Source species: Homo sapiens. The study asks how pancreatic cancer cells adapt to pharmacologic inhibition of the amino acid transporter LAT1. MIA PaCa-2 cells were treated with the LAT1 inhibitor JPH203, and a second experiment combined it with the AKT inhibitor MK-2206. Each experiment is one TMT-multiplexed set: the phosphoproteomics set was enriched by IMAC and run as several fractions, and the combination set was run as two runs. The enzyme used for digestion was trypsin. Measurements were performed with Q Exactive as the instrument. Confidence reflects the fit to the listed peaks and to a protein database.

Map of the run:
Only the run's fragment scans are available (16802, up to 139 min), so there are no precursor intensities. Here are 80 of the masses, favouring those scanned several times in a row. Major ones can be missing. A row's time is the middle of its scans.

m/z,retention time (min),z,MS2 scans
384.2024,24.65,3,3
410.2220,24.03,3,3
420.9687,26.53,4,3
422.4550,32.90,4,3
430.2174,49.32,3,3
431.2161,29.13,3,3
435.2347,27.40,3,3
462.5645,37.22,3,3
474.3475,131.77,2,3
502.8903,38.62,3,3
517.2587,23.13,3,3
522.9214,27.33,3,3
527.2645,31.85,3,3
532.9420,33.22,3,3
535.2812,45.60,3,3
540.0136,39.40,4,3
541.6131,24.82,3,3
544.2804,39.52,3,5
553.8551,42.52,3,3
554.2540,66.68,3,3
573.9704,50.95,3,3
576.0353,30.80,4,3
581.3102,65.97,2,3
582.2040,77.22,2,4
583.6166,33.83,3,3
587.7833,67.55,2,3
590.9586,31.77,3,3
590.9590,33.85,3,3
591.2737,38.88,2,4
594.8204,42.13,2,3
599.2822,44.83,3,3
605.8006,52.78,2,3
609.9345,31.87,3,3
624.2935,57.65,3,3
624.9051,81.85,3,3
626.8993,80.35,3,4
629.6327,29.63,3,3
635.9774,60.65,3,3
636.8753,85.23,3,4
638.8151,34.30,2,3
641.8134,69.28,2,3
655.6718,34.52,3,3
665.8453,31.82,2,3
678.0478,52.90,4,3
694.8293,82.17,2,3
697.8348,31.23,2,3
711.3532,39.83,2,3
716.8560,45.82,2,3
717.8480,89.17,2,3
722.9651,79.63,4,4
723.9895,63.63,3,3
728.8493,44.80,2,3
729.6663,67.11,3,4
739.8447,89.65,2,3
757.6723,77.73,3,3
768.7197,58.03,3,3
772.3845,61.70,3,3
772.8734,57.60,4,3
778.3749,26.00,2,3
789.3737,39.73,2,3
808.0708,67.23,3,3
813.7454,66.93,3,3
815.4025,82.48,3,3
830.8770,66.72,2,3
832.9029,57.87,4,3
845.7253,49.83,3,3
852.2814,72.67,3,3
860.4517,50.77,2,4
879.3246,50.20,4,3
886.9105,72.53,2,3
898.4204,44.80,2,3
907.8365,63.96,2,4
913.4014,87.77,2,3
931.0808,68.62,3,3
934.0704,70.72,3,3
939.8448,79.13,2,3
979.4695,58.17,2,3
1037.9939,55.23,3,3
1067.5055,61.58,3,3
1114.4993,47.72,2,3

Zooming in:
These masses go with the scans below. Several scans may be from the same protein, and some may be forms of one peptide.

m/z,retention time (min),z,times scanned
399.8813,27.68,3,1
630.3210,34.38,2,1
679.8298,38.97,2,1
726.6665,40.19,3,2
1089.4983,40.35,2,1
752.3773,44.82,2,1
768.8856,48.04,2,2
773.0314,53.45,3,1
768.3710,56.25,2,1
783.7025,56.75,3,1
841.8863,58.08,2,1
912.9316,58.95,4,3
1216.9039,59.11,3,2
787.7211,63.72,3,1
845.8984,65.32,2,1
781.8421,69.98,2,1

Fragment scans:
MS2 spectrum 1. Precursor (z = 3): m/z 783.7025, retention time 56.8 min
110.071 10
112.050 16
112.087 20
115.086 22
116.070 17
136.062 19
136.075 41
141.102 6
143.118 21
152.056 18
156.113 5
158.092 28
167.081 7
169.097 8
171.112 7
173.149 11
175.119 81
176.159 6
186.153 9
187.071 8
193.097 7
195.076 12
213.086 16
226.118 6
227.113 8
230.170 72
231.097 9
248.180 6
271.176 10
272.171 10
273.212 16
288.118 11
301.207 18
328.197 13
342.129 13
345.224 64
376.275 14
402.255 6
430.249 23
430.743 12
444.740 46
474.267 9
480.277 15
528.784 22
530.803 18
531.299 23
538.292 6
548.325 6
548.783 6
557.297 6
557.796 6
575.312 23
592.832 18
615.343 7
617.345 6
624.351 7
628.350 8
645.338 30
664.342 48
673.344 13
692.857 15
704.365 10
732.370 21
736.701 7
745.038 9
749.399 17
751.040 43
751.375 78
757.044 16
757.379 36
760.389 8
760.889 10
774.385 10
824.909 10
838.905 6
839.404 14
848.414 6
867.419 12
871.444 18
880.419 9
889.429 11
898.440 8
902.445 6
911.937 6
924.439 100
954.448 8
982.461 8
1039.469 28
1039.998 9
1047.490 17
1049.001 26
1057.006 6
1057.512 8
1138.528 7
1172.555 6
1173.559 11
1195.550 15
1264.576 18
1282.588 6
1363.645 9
Top hit: [+229.1629]-AETNSRVS[+79.9663]GVDGYETEGIR [0.99]
Fragment matches: 112.09 Imm-R-NH3 | 136.08 Imm-Y | 143.12 int(GI-CO) | 158.09 y(1)-NH3 | 171.11 int(GI) | 175.12 y(1) | 187.07 int(EG) | 213.09 int(ET-H2O) | 230.17 whole tag | 231.10 int(ET) | 271.18 y(2)-NH3 | 273.21 a(1) | 288.12 int(TEG) | 301.21 b(1) | 328.20 y(3)-NH3 | 345.22 y(3) | 402.26 a(2) | 430.25 b(2) | 444.74 b(6)++ | 474.27 y(4) | 528.78 b(8)-H3PO4++ | 531.30 b(3) | 557.30 y(5)-H2O | 575.31 y(5) | 617.35 a(4) | 645.34 b(4) | 664.34 b(11)-H3PO4++ | 692.86 b(12)-H3PO4++ | 732.37 b(5) | 751.04 precursor-H3PO4+++ | 751.38 precursor-H3PO4+++ isotope | 774.39 b(13)-H3PO4++ | 838.91 b(14)-H3PO4++ | 867.42 y(7) | 871.44 b(6)-NH3 | 889.43 b(15)-H3PO4++ | 924.44 y(8) | 982.46 b(17)-H3PO4++ | 1039.47 y(9) | 1138.53 y(10) | 1195.55 y(11) | 1264.58 y(12)-H3PO4 | 1363.65 y(13)-H3PO4

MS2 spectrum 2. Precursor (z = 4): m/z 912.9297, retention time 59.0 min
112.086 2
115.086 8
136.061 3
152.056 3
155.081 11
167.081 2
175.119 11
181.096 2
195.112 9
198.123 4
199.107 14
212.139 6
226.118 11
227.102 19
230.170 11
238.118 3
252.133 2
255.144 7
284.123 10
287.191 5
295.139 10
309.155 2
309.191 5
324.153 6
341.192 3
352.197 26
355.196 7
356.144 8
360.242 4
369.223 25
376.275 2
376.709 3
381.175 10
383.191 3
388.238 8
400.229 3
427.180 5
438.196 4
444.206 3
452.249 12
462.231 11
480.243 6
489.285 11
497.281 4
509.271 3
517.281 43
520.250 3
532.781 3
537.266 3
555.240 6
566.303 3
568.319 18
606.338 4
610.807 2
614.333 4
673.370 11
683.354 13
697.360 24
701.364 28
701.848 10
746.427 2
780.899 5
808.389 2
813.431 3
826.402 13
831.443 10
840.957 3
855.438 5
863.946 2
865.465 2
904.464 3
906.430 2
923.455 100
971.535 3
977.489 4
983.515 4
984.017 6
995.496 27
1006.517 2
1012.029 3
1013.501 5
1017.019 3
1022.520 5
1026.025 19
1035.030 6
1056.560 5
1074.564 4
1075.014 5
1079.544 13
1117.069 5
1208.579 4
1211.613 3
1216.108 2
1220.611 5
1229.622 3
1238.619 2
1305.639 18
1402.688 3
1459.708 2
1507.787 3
Top hit: [+229.1629]-GTEPSPGGT[+79.9663]PQPSRPVS[+79.9663]PAGPPEGVPEEAQPPR [0.80]; [+229.1629]-GTEPSPGGTPQPS[+79.9663]RPVS[+79.9663]PAGPPEGVPEEAQPPR [0.15]
Fragment matches, taking the likeliest candidate: 112.09 Imm-R-NH3 | 155.08 int(PG) | 175.12 y(1) | 195.11 int(PP) | 198.12 int(PQ-CO) | 199.11 int(EP-CO) | 226.12 int(PQ) | 227.10 int(EP) | 230.17 whole tag | 252.13 int(GPP) | 255.14 y(2)-NH3 | 284.12 int(PEG) | 287.19 b(1) | 324.15 int(PPE) | 341.19 int(PSR) | 352.20 y(3)-NH3 | 356.14 int(PEE) | 360.24 a(2) | 369.22 y(3) | 381.18 int(GPPE) | 383.19 int(PEGV) | 388.24 b(2) | 427.18 int(PEEA) | 462.23 y(8)++ | 480.24 int(PPEGV) | 489.29 a(3) | 497.28 y(4) | 517.28 b(3) | 555.24 int(PEEAQ) | 566.30 int(PQPSR) | 568.32 y(5) | 614.33 b(4) | 673.37 a(5) | 683.35 b(5)-H2O | 697.36 y(6) | 701.36 b(5) | 701.85 y(13)++ | 780.90 b(14)-H3PO4++ | 808.39 y(7)-H2O | 826.40 y(7) | 855.44 b(7) | 906.43 y(8)-NH3 | 923.46 y(8) | 995.50 b(9)-H3PO4 | 1022.52 y(9) | 1075.01 b(20)-H3PO4++ | 1079.54 y(10) | 1117.07 y(22)-H3PO4++ | 1208.58 y(11) | 1220.61 b(11)-H3PO4 | 1229.62 y(24)-H3PO4++ | 1305.64 y(12) | 1402.69 y(13) | 1459.71 y(14)

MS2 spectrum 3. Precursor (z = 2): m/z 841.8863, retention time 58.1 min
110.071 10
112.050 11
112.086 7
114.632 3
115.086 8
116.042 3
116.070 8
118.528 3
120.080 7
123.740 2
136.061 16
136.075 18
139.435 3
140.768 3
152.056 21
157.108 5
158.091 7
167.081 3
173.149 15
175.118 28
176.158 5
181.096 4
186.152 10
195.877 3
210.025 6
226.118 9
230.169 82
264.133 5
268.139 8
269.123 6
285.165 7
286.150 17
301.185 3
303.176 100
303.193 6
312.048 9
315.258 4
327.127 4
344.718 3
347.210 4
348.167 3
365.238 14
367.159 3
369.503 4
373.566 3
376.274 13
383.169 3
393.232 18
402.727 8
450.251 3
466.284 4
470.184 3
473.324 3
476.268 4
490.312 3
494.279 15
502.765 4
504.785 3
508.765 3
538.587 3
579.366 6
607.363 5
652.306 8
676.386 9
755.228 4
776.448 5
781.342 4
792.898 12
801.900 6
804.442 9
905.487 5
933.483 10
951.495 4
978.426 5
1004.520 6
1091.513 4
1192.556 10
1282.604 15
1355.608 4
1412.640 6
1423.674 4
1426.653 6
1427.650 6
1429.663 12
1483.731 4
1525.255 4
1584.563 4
Top hit: [+229.1629]-YTIS[+79.9663]QEAYDQR [0.99]
Fragment matches: 112.09 Imm-R-NH3 | 136.08 Imm-Y | 157.11 y(1)-H2O | 158.09 y(1)-NH3 | 175.12 y(1) | 230.17 whole tag | 285.17 y(2)-H2O | 286.15 y(2)-NH3 | 303.18 y(2) | 365.24 a(1) | 393.23 b(1) | 466.28 a(2) | 476.27 b(2)-H2O | 494.28 b(2) | 579.37 a(3) | 607.36 b(3) | 652.31 y(5) | 676.39 b(4)-H3PO4 | 781.34 y(6) | 792.90 precursor-H3PO4++ | 804.44 b(5)-H3PO4 | 933.48 b(6)-H3PO4 | 978.43 y(8)-H3PO4 | 1004.52 b(7)-H3PO4 | 1091.51 y(9)-H3PO4 | 1192.56 y(10)-H3PO4 | 1282.60 b(9)-H3PO4

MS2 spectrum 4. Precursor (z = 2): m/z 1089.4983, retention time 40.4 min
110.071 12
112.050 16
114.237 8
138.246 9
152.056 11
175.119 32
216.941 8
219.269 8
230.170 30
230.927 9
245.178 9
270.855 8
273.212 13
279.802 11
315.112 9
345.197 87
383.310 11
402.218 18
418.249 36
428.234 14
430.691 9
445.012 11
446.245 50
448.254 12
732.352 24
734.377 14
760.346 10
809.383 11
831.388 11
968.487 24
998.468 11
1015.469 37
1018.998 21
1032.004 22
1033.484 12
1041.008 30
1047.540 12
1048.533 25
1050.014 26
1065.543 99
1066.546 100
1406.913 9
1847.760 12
Top hit: [+229.1629]-DTPGC[+57.0215]ATT[+79.9663]PPHSQASSVR [0.95]; [+229.1629]-DTPGC[+57.0215]AT[+79.9663]TPPHSQASSVR [0.05]
Fragment matches, taking the likeliest candidate: 110.07 Imm-H | 175.12 y(1) | 230.17 whole tag | 315.11 int(PGC[+57.0215]) | 345.20 b(1) | 418.25 a(2) | 428.23 b(2)-H2O | 446.25 b(2) | 448.25 y(4) | 732.35 a(5) | 734.38 y(7) | 760.35 b(5) | 831.39 b(6) | 968.49 y(9) | 1015.47 b(8)-H3PO4 | 1047.54 y(10)-H2O | 1065.54 y(10) | 1066.55 y(10) isotope

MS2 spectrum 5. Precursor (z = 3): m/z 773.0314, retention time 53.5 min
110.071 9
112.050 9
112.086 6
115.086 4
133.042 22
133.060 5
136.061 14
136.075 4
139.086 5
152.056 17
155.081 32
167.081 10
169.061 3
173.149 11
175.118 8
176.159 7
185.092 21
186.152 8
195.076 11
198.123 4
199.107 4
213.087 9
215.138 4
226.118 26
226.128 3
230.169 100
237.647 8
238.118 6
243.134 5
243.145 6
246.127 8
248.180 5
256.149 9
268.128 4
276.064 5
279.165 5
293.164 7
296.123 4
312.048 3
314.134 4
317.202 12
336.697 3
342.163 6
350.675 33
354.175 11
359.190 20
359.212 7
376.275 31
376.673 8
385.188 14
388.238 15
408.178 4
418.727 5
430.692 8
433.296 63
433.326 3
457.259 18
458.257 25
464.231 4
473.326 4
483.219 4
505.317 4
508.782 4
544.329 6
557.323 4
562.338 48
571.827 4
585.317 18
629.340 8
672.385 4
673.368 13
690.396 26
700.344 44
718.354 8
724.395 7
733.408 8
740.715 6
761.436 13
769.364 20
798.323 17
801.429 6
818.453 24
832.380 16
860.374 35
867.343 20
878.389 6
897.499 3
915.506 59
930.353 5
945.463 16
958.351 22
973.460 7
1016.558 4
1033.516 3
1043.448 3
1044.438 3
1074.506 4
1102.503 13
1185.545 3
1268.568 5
Top hit: [+229.1629]-SAS[+79.9663]QDC[+57.0215]IETTPGAQEGK[+229.1629] [0.99]
Fragment matches: 133.04 Imm-C(cam) | 155.08 int(PG) | 199.11 int(TP) | 215.14 int(IE-CO) | 226.12 int(PGA) | 230.17 whole tag | 243.13 int(IE) | 276.06 int(DC[+57.0215]) | 317.20 b(1) | 336.70 y(4)-H2O++ | 354.18 int(PGAQ) | 376.28 y(1) | 388.24 b(2) | 433.30 y(2) | 457.26 b(3)-H3PO4 | 458.26 y(7)++ | 483.22 int(PGAQE) | 508.78 y(8)++ | 544.33 y(3)-H2O | 562.34 y(3) | 585.32 b(4)-H3PO4 | 672.39 y(4)-H2O | 673.37 y(4)-NH3 | 690.40 y(4) | 700.34 b(5)-H3PO4 | 761.44 y(5) | 798.32 b(5) | 801.43 y(6)-NH3 | 818.45 y(6) | 860.37 b(6)-H3PO4 | 897.50 y(7)-H2O | 915.51 y(7) | 930.35 a(6) | 958.35 b(6) | 973.46 b(7)-H3PO4 | 1016.56 y(8) | 1102.50 b(8)-H3PO4

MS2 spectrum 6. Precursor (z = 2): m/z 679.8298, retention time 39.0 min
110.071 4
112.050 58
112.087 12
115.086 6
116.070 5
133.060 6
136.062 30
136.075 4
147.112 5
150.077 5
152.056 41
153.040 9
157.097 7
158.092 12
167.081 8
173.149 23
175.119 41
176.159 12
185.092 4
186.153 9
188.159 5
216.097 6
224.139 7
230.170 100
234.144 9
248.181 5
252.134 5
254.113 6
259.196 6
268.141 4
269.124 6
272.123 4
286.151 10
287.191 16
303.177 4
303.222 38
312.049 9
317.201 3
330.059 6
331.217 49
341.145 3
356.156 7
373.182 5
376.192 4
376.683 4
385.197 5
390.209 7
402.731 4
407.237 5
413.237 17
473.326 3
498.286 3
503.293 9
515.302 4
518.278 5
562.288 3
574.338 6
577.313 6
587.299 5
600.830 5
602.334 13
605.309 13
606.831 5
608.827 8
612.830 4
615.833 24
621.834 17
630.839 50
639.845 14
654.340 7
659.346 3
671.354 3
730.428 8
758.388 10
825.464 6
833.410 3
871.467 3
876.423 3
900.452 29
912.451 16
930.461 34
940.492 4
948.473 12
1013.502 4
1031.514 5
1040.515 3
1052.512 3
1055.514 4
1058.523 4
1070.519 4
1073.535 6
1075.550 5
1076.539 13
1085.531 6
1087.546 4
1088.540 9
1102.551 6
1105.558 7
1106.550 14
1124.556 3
Top hit: [+229.1629]-TPSSS[+79.9663]SLSQR [0.60]; [+229.1629]-TPSSSS[+79.9663]LSQR [0.40]
Fragment matches, taking the likeliest candidate: 112.09 Imm-R-NH3 | 158.09 y(1)-NH3 | 175.12 y(1) | 230.17 whole tag | 254.11 int(PSS-H2O) | 272.12 int(PSS) | 286.15 y(2)-NH3 | 303.18 y(2) | 303.22 a(1) | 331.22 b(1) | 373.18 y(3)-NH3 | 390.21 y(3) | 503.29 y(4) | 515.30 b(3) | 574.34 a(4) | 602.33 b(4) | 630.84 precursor-H3PO4++ | 659.35 y(6)-H3PO4 | 671.35 b(5)-H3PO4 | 758.39 b(6)-H3PO4 | 833.41 y(8)-H3PO4 | 871.47 b(7)-H3PO4 | 930.46 y(9)-H3PO4

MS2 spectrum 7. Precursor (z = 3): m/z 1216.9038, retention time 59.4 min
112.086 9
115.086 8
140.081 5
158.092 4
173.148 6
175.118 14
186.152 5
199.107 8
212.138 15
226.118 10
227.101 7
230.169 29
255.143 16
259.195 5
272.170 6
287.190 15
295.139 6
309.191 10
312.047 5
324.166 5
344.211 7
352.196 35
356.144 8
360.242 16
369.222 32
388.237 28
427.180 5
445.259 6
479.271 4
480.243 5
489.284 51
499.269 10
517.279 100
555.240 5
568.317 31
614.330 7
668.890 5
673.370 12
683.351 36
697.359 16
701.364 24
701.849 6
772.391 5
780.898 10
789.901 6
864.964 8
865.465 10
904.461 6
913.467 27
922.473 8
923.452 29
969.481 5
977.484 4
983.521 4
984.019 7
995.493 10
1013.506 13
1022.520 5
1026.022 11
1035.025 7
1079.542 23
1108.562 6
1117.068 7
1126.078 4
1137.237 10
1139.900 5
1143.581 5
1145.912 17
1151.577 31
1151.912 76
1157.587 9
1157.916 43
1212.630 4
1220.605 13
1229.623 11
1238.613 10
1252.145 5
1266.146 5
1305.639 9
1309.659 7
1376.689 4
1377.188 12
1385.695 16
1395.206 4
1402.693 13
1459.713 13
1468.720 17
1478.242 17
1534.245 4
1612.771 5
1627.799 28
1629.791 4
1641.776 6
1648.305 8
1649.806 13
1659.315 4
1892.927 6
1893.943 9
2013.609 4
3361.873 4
Top hit: [+229.1629]-GTEPSPGGTPQPS[+79.9663]RPVS[+79.9663]PAGPPEGVPEEAQPPR [0.55]; [+229.1629]-GTEPSPGGT[+79.9663]PQPSRPVS[+79.9663]PAGPPEGVPEEAQPPR [0.35]; [+229.1629]-GTEPS[+79.9663]PGGTPQPSRPVS[+79.9663]PAGPPEGVPEEAQPPR [0.05]
Fragment matches, taking the likeliest candidate: 112.09 Imm-R-NH3 | 158.09 y(1)-NH3 | 175.12 y(1) | 199.11 int(TP) | 226.12 int(PQ) | 227.10 int(EP) | 230.17 whole tag | 255.14 y(2)-NH3 | 259.20 a(1) | 272.17 y(2) | 287.19 b(1) | 352.20 y(3)-NH3 | 356.14 int(PEE) | 360.24 a(2) | 369.22 y(3) | 388.24 b(2) | 427.18 int(PEEA) | 479.27 y(4)-H2O | 480.24 int(PPEGV) | 489.28 a(3) | 499.27 b(3)-H2O | 517.28 b(3) | 555.24 int(PEEAQ) | 568.32 y(5) | 614.33 b(4) | 673.37 a(5) | 683.35 b(5)-H2O | 697.36 y(6) | 701.36 b(5) | 701.85 y(13)++ | 780.90 b(14)-H3PO4++ | 923.45 y(8) | 995.49 b(9)-H2O | 1013.51 b(9) | 1022.52 y(9) | 1079.54 y(10) | 1220.61 b(11)-H2O | 1238.61 b(11) | 1305.64 y(12) | 1402.69 y(13) | 1459.71 y(14) | 1627.80 y(16) | 1892.93 y(19)-H3PO4 | 1893.94 y(19)-H3PO4 isotope

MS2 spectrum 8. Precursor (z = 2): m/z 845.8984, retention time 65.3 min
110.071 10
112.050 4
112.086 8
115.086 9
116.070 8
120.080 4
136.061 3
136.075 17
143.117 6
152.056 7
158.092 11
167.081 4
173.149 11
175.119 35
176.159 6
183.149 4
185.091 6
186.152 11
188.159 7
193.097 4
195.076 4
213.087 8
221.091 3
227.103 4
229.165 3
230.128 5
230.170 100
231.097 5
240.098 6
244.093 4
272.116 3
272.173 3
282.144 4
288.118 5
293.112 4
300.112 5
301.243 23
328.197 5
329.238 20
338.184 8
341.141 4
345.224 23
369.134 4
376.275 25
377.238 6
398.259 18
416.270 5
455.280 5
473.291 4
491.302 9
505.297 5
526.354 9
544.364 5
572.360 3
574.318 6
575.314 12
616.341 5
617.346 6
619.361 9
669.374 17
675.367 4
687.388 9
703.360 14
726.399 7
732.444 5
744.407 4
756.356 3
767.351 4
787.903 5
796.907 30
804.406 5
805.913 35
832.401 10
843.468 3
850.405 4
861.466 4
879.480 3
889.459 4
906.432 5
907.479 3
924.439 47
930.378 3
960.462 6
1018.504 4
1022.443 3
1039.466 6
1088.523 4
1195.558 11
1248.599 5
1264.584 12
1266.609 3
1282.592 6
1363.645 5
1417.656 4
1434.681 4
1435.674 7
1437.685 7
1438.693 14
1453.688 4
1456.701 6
Compared with scan 1, this peptide measures about 658.30 Da lighter. Recurring here: that scan's y(1), y(3), y(5), y(8), y(9) and y(11).
Top hit: [+229.1629]-VS[+79.9663]GVDGYETEGIR [0.99]
Fragment matches: 112.09 Imm-R-NH3 | 136.08 Imm-Y | 158.09 y(1)-NH3 | 175.12 y(1) | 230.17 whole tag | 288.12 int(TEG) | 301.24 a(1) | 328.20 y(3)-NH3 | 329.24 b(1) | 345.22 y(3) | 398.26 b(2)-H3PO4 | 455.28 b(3)-H3PO4 | 575.31 y(5) | 669.37 b(5)-H3PO4 | 726.40 b(6)-H3PO4 | 767.35 b(5) | 796.91 precursor-H3PO4++ | 889.46 b(7)-H3PO4 | 906.43 y(8)-H2O | 924.44 y(8) | 1018.50 b(8)-H3PO4 | 1022.44 y(9)-NH3 | 1039.47 y(9) | 1195.56 y(11) | 1248.60 b(10)-H3PO4 | 1264.58 y(12)-H3PO4

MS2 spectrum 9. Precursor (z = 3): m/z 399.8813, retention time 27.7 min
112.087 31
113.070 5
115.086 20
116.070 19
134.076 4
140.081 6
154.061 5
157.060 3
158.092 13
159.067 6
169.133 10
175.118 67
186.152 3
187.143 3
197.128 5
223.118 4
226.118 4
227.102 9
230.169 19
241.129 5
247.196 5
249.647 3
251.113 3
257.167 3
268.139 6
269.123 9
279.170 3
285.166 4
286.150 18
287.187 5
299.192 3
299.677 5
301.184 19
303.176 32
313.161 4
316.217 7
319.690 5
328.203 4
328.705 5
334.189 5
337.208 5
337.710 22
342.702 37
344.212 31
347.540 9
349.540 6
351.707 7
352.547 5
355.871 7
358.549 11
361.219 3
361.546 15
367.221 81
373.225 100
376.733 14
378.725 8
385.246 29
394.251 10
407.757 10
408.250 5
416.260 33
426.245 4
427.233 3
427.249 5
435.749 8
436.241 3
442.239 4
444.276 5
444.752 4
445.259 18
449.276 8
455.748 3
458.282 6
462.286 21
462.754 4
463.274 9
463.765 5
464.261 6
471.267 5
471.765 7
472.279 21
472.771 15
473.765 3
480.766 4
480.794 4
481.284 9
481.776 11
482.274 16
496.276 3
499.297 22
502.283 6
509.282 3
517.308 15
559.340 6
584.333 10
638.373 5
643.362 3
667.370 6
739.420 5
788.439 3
Top hit: [+229.1629]-NTRT[+79.9663]IQR [0.99]
Fragment matches: 112.09 Imm-R-NH3 | 158.09 y(1)-NH3 | 175.12 y(1) | 230.17 whole tag | 285.17 y(2)-H2O | 286.15 y(2)-NH3 | 301.18 b(3)++ | 303.18 y(2) | 316.22 a(1) | 328.20 y(5)-H3PO4++ | 342.70 b(4)-H3PO4++ | 344.21 b(1) | 367.22 precursor-H3PO4+++ | 378.73 y(6)-H3PO4++ | 416.26 y(3) | 427.25 b(2)-H2O | 445.26 b(2) | 463.27 b(6)-H3PO4++ | 499.30 y(4)-H3PO4 | 584.33 b(3)-NH3

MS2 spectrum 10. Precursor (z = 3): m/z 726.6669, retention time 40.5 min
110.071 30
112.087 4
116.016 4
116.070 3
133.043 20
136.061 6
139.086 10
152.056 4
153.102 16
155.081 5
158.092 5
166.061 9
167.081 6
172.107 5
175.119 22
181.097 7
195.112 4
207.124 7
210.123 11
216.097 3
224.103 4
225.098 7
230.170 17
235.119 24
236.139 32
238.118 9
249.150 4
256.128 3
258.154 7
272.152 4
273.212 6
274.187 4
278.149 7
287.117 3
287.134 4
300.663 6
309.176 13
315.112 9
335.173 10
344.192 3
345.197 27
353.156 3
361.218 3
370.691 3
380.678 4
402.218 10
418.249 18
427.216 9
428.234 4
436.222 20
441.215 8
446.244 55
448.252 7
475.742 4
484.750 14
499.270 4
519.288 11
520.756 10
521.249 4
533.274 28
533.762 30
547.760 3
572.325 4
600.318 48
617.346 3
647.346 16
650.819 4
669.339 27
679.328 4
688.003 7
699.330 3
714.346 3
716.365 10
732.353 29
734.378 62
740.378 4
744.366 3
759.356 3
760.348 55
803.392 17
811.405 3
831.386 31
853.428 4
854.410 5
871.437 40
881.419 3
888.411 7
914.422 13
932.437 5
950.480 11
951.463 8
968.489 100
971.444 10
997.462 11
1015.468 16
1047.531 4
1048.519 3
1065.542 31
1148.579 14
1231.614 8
The same neutral mass as scan 4, at another charge and at about the same time. Recurring here: scan 4's b(2), b(5), b(6), y(1), y(4), y(7), y(9) and y(10).
Top hit: [+229.1629]-DTPGC[+57.0215]ATT[+79.9663]PPHSQASSVR [0.98]
Fragment matches: 110.07 Imm-H | 112.09 Imm-R-NH3 | 133.04 Imm-C(cam) | 155.08 int(PG) | 158.09 y(1)-NH3 | 172.11 y(3)-H2O++ | 175.12 y(1) | 195.11 int(PP) | 207.12 int(PH-CO) | 216.10 int(SQ) | 225.10 int(HS) | 230.17 whole tag | 235.12 int(PH) | 238.12 int(TPG-H2O) | 256.13 int(TPG) | 274.19 y(2) | 287.13 int(SQA) | 315.11 int(PGC[+57.0215]) | 344.19 y(3)-NH3 | 345.20 b(1) | 353.16 int(HSQ) | 361.22 y(3) | 418.25 a(2) | 427.22 y(8)-H2O++ | 428.23 b(2)-H2O | 436.22 y(8)++ | 446.24 b(2) | 448.25 y(4) | 475.74 y(9)-H2O++ | 484.75 y(9)++ | 519.29 y(5) | 521.25 int(PHSQA) | 533.27 y(10)++ | 572.33 a(4) | 600.32 b(4) | 647.35 y(6) | 716.37 y(7)-H2O | 732.35 a(5) | 734.38 y(7) | 760.35 b(5) | 803.39 a(6) | 831.39 b(6) | 853.43 y(8)-H2O | 854.41 y(8)-NH3 | 871.44 y(8) | 914.42 b(7)-H2O | 932.44 b(7) | 950.48 y(9)-H2O | 951.46 y(9)-NH3 | 968.49 y(9) | 1015.47 b(8)-H3PO4 | 1047.53 y(10)-H2O | 1048.52 y(10)-NH3 | 1065.54 y(10) | 1148.58 y(11)-H3PO4

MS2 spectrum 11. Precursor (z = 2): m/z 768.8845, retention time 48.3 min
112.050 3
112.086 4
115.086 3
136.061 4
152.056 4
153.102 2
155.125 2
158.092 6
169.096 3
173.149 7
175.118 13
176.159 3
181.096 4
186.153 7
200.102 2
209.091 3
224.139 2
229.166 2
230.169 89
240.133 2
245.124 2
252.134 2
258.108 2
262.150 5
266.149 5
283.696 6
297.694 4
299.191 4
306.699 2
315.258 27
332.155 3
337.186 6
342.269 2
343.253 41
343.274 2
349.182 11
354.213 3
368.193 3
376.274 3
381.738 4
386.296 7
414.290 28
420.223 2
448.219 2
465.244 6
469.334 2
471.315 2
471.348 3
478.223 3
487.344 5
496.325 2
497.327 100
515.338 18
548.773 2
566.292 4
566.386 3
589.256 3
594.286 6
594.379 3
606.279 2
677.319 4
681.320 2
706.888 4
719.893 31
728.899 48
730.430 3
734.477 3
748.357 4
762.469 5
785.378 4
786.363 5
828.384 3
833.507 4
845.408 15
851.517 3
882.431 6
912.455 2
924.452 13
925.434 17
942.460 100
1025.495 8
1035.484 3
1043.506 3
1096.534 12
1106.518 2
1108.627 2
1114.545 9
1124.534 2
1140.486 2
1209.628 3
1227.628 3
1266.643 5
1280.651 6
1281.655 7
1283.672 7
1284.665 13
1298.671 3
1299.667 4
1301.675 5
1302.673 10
Top hit: [+229.1629]-LAT[+79.9663]PPAAQESSR [0.99]
Fragment matches: 112.09 Imm-R-NH3 | 158.09 y(1)-NH3 | 169.10 int(PA) | 175.12 y(1) | 200.10 int(AQ) | 230.17 whole tag | 240.13 int(PAA) | 245.12 y(2)-NH3 | 258.11 int(QE) | 262.15 y(2) | 266.15 int(PPA) | 315.26 a(1) | 332.16 y(3)-NH3 | 337.19 int(PPAA) | 343.25 b(1) | 349.18 y(3) | 368.19 int(PAAQ) | 386.30 a(2) | 414.29 b(2) | 465.24 int(PPAAQ) | 478.22 y(4) | 497.33 b(3)-H3PO4 | 548.77 y(11)-H3PO4++ | 589.26 y(5)-NH3 | 594.29 int(PPAAQE) | 594.38 b(4)-H3PO4 | 606.28 y(5) | 677.32 y(6) | 719.89 precursor-H3PO4++ | 748.36 y(7) | 762.47 b(6)-H3PO4 | 828.38 y(8)-NH3 | 833.51 b(7)-H3PO4 | 845.41 y(8) | 924.45 y(9)-H2O | 925.43 y(9)-NH3 | 942.46 y(9) | 1025.50 y(10)-H3PO4 | 1096.53 y(11)-H3PO4

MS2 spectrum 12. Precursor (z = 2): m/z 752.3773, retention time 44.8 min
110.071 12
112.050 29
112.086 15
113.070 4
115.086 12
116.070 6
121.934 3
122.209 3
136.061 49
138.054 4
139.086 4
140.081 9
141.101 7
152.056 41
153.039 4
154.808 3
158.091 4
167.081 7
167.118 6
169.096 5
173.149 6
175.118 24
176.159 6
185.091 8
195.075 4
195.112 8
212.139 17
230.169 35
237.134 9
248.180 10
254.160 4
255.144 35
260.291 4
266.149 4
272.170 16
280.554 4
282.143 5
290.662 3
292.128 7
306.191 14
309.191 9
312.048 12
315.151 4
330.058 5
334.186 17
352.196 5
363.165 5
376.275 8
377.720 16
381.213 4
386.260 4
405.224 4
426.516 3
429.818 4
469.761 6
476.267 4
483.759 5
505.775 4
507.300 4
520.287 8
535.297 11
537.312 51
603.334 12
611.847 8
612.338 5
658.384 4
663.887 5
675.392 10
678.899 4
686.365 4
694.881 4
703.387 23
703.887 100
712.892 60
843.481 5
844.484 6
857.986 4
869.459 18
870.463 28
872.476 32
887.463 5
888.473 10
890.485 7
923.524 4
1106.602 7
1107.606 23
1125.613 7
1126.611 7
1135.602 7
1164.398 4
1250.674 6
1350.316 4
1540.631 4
Top hit: [+42.0106]-AAPPRPAPS[+79.9663]PPAPR [0.99]
Fragment matches: 112.09 Imm-R-NH3 | 158.09 y(1)-NH3 | 167.08 b(2)-H2O | 175.12 y(1) | 185.09 b(2) | 254.16 y(2)-H2O | 255.14 y(2)-NH3 | 266.15 int(APP) | 272.17 y(2) | 282.14 b(3) | 352.20 b(7)++ | 483.76 b(10)-H3PO4++ | 507.30 a(5) | 520.29 y(5)-NH3 | 535.30 b(5) | 537.31 y(5) | 675.39 a(7) | 686.37 b(7)-NH3 | 703.39 b(7) | 869.46 b(9)-H3PO4

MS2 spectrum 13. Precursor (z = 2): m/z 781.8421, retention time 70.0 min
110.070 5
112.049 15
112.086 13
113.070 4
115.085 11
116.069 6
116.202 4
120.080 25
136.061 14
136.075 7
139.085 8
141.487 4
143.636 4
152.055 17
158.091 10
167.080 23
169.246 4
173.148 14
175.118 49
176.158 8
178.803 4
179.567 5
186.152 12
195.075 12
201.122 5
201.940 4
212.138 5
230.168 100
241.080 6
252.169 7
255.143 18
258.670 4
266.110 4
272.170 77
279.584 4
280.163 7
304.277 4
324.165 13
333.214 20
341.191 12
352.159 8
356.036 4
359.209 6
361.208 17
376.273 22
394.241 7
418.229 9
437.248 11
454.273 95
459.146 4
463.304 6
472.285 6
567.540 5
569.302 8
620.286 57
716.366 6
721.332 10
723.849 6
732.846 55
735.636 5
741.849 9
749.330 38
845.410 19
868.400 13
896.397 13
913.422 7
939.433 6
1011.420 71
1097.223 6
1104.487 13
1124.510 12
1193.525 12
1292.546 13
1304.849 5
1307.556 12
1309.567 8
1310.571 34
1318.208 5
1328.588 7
Top hit: [+229.1629]-MGSDEFDIS[+79.9663]PR [0.99]
Fragment matches: 112.09 Imm-R-NH3 | 120.08 Imm-F | 158.09 y(1)-NH3 | 175.12 y(1) | 230.17 whole tag | 255.14 y(2)-NH3 | 272.17 y(2) | 333.21 a(1) | 341.19 y(3)-H3PO4 | 361.21 b(1) | 418.23 b(2) | 454.27 y(4)-H3PO4 | 569.30 y(5)-H3PO4 | 620.29 b(4) | 716.37 y(6)-H3PO4 | 721.33 a(5) | 732.85 precursor-H3PO4++ | 749.33 b(5) | 845.41 y(7)-H3PO4 | 868.40 a(6) | 896.40 b(6) | 1011.42 b(7) | 1104.49 y(10)-H3PO4 | 1124.51 b(8) | 1193.53 b(9)-H3PO4

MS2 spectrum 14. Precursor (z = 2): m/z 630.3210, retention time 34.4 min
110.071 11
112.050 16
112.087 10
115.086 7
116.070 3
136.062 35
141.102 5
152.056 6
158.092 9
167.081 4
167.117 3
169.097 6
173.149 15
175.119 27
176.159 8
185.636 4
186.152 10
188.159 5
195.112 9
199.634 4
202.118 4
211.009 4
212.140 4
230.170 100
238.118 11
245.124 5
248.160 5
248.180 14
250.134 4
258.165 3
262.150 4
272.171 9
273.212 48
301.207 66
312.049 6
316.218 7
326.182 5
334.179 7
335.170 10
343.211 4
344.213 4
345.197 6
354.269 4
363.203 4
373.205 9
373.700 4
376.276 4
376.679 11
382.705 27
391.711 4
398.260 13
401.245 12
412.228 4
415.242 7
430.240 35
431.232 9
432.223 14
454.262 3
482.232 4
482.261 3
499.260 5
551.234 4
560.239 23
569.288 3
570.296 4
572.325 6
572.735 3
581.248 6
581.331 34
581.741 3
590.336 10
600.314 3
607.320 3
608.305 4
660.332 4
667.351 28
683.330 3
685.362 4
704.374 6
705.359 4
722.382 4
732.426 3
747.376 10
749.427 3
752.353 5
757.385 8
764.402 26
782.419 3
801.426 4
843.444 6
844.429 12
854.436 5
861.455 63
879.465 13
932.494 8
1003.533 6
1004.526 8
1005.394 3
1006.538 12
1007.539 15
Top hit: [+229.1629]-APPPAS[+79.9663]PASR [0.99]
Fragment matches: 112.09 Imm-R-NH3 | 158.09 y(1)-NH3 | 175.12 y(1) | 230.17 whole tag | 245.12 y(2)-NH3 | 250.13 y(5)-H3PO4++ | 262.15 y(2) | 273.21 a(1) | 301.21 b(1) | 334.18 y(7)-H3PO4++ | 363.20 int(PPPA) | 382.71 y(8)-H3PO4++ | 398.26 b(2) | 412.23 y(4)-H2O | 430.24 y(4) | 431.23 y(9)-H3PO4++ | 499.26 y(5)-H3PO4 | 570.30 y(6)-H3PO4 | 581.33 precursor-H3PO4++ | 667.35 y(7)-H3PO4 | 732.43 b(6)-H3PO4 | 764.40 y(8)-H3PO4 | 861.46 y(9)-H3PO4

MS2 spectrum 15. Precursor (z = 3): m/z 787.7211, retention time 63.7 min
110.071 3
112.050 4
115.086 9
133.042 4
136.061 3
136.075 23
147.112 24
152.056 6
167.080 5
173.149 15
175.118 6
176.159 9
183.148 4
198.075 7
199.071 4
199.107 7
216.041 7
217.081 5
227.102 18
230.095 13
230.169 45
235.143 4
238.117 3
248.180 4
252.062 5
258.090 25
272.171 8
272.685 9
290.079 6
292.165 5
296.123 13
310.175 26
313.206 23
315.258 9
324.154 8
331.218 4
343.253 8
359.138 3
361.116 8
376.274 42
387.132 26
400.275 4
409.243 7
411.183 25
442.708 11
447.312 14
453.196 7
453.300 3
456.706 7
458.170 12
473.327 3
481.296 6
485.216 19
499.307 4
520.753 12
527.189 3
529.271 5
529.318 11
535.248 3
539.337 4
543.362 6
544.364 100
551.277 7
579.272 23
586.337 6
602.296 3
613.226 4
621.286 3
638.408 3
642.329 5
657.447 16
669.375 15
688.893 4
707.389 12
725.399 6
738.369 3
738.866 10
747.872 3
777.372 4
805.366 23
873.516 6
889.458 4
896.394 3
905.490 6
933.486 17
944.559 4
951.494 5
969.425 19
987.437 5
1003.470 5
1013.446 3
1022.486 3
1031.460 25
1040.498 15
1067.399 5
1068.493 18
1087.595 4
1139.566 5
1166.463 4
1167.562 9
Top hit: [+229.1629]-T[+79.9663]PAPEPEPC[+57.0215]EASELPAK[+229.1629] [0.99]
Fragment matches: 133.04 Imm-C(cam) | 230.17 whole tag | 272.69 y(3)++ | 324.15 int(PEP) | 361.12 int(C[+57.0215]EA) | 376.27 y(1) | 387.13 int(EPC[+57.0215]) | 411.18 b(1) | 447.31 y(2) | 453.20 int(PEPE) | 458.17 int(PC[+57.0215]EA) | 481.30 b(3)-H3PO4 | 544.36 y(3) | 551.28 a(3) | 579.27 b(3) | 613.23 int(PEPC[+57.0215]E) | 621.29 int(PAPEPE) | 657.45 y(4) | 707.39 b(5)-H3PO4 | 777.37 a(5) | 805.37 b(5) | 873.52 y(6) | 933.49 b(7)-H3PO4 | 944.56 y(7) | 1003.47 a(7) | 1013.45 b(7)-H2O | 1031.46 b(7)

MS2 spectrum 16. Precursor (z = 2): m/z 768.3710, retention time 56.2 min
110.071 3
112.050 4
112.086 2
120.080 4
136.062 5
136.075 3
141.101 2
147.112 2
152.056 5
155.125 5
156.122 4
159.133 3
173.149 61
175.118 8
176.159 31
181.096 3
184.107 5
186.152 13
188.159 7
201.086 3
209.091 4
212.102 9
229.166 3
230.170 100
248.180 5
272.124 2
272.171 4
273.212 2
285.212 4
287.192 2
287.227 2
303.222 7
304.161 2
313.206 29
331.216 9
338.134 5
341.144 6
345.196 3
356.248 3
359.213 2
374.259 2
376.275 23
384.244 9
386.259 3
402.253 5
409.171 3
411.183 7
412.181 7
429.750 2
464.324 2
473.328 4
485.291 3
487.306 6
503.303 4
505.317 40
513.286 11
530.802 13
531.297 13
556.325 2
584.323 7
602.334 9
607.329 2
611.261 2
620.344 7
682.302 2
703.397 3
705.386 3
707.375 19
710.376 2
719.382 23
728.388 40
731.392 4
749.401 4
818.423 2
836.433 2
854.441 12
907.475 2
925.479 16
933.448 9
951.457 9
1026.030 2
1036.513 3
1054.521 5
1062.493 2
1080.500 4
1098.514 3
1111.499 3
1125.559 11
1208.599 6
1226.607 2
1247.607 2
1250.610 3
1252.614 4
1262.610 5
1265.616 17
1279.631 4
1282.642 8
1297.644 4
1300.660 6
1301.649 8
Top hit: [+229.1629]-T[+79.9663]AEAFSDEK[+229.1629] [0.99]
Fragment matches: 120.08 Imm-F | 230.17 whole tag | 272.12 int(AEA) | 376.28 y(1) | 384.24 b(2)-H3PO4 | 411.18 b(1) | 487.31 y(2)-H2O | 505.32 y(2) | 513.29 b(3)-H3PO4 | 584.32 b(4)-H3PO4 | 602.33 y(3)-H2O | 611.26 b(3) | 620.34 y(3) | 682.30 b(4) | 707.38 y(4) | 719.38 precursor-H3PO4++ | 731.39 b(5)-H3PO4 | 818.42 b(6)-H3PO4 | 836.43 y(5)-H2O | 854.44 y(5) | 907.48 y(6)-H2O | 925.48 y(6) | 933.45 b(7)-H3PO4 | 1036.51 y(7)-H2O | 1054.52 y(7) | 1062.49 b(8)-H3PO4 | 1125.56 y(8)

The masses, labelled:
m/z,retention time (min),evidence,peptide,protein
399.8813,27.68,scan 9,[+229.1629]-NTRT[+79.9663]IQR,SLK
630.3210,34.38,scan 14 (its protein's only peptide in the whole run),[+229.1629]-APPPAS[+79.9663]PASR,PPP1R26 (rests on one peptide)
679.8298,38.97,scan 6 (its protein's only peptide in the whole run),[+229.1629]-TPSSS[+79.9663]SLSQR (site uncertain),RACGAP1 (rests on one peptide)
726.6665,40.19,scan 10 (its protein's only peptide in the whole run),[+229.1629]-DTPGC[+57.0215]ATT[+79.9663]PPHSQASSVR,TAF1C (rests on one peptide)
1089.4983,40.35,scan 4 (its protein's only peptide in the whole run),[+229.1629]-DTPGC[+57.0215]ATT[+79.9663]PPHSQASSVR (site uncertain),TAF1C (rests on one peptide)
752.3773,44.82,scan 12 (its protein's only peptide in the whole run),[+42.0106]-AAPPRPAPS[+79.9663]PPAPR,PBX4 (rests on one peptide)
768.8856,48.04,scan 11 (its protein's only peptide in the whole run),[+229.1629]-LAT[+79.9663]PPAAQESSR,RAD54L2 (rests on one peptide)
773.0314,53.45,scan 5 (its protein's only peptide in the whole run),[+229.1629]-SAS[+79.9663]QDC[+57.0215]IETTPGAQEGK[+229.1629],APBA2 (rests on one peptide)
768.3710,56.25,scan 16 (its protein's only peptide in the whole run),[+229.1629]-T[+79.9663]AEAFSDEK[+229.1629],TRMT5 (rests on one peptide)
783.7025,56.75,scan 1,[+229.1629]-AETNSRVS[+79.9663]GVDGYETEGIR,MCM6
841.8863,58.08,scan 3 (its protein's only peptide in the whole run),[+229.1629]-YTIS[+79.9663]QEAYDQR,TBCB (rests on one peptide)
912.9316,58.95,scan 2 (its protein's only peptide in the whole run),[+229.1629]-GTEPSPGGT[+79.9663]PQPSRPVS[+79.9663]PAGPPEGVPEEAQPPR (site uncertain),BCL7C (rests on one peptide)
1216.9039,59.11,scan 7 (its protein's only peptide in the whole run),[+229.1629]-GTEPSPGGTPQPS[+79.9663]RPVS[+79.9663]PAGPPEGVPEEAQPPR (site uncertain),BCL7C (rests on one peptide)
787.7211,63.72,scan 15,[+229.1629]-T[+79.9663]PAPEPEPC[+57.0215]EASELPAK[+229.1629],CIZ1
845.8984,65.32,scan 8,[+229.1629]-VS[+79.9663]GVDGYETEGIR,MCM6
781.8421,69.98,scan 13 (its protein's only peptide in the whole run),[+229.1629]-MGSDEFDIS[+79.9663]PR,MGA (rests on one peptide)

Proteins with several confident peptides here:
- Scans 1 and 8: 2 peptides of DNA replication licensing factor MCM6 (MCM6, Q14566). These scans cover residues 264-282 of its 821 residues.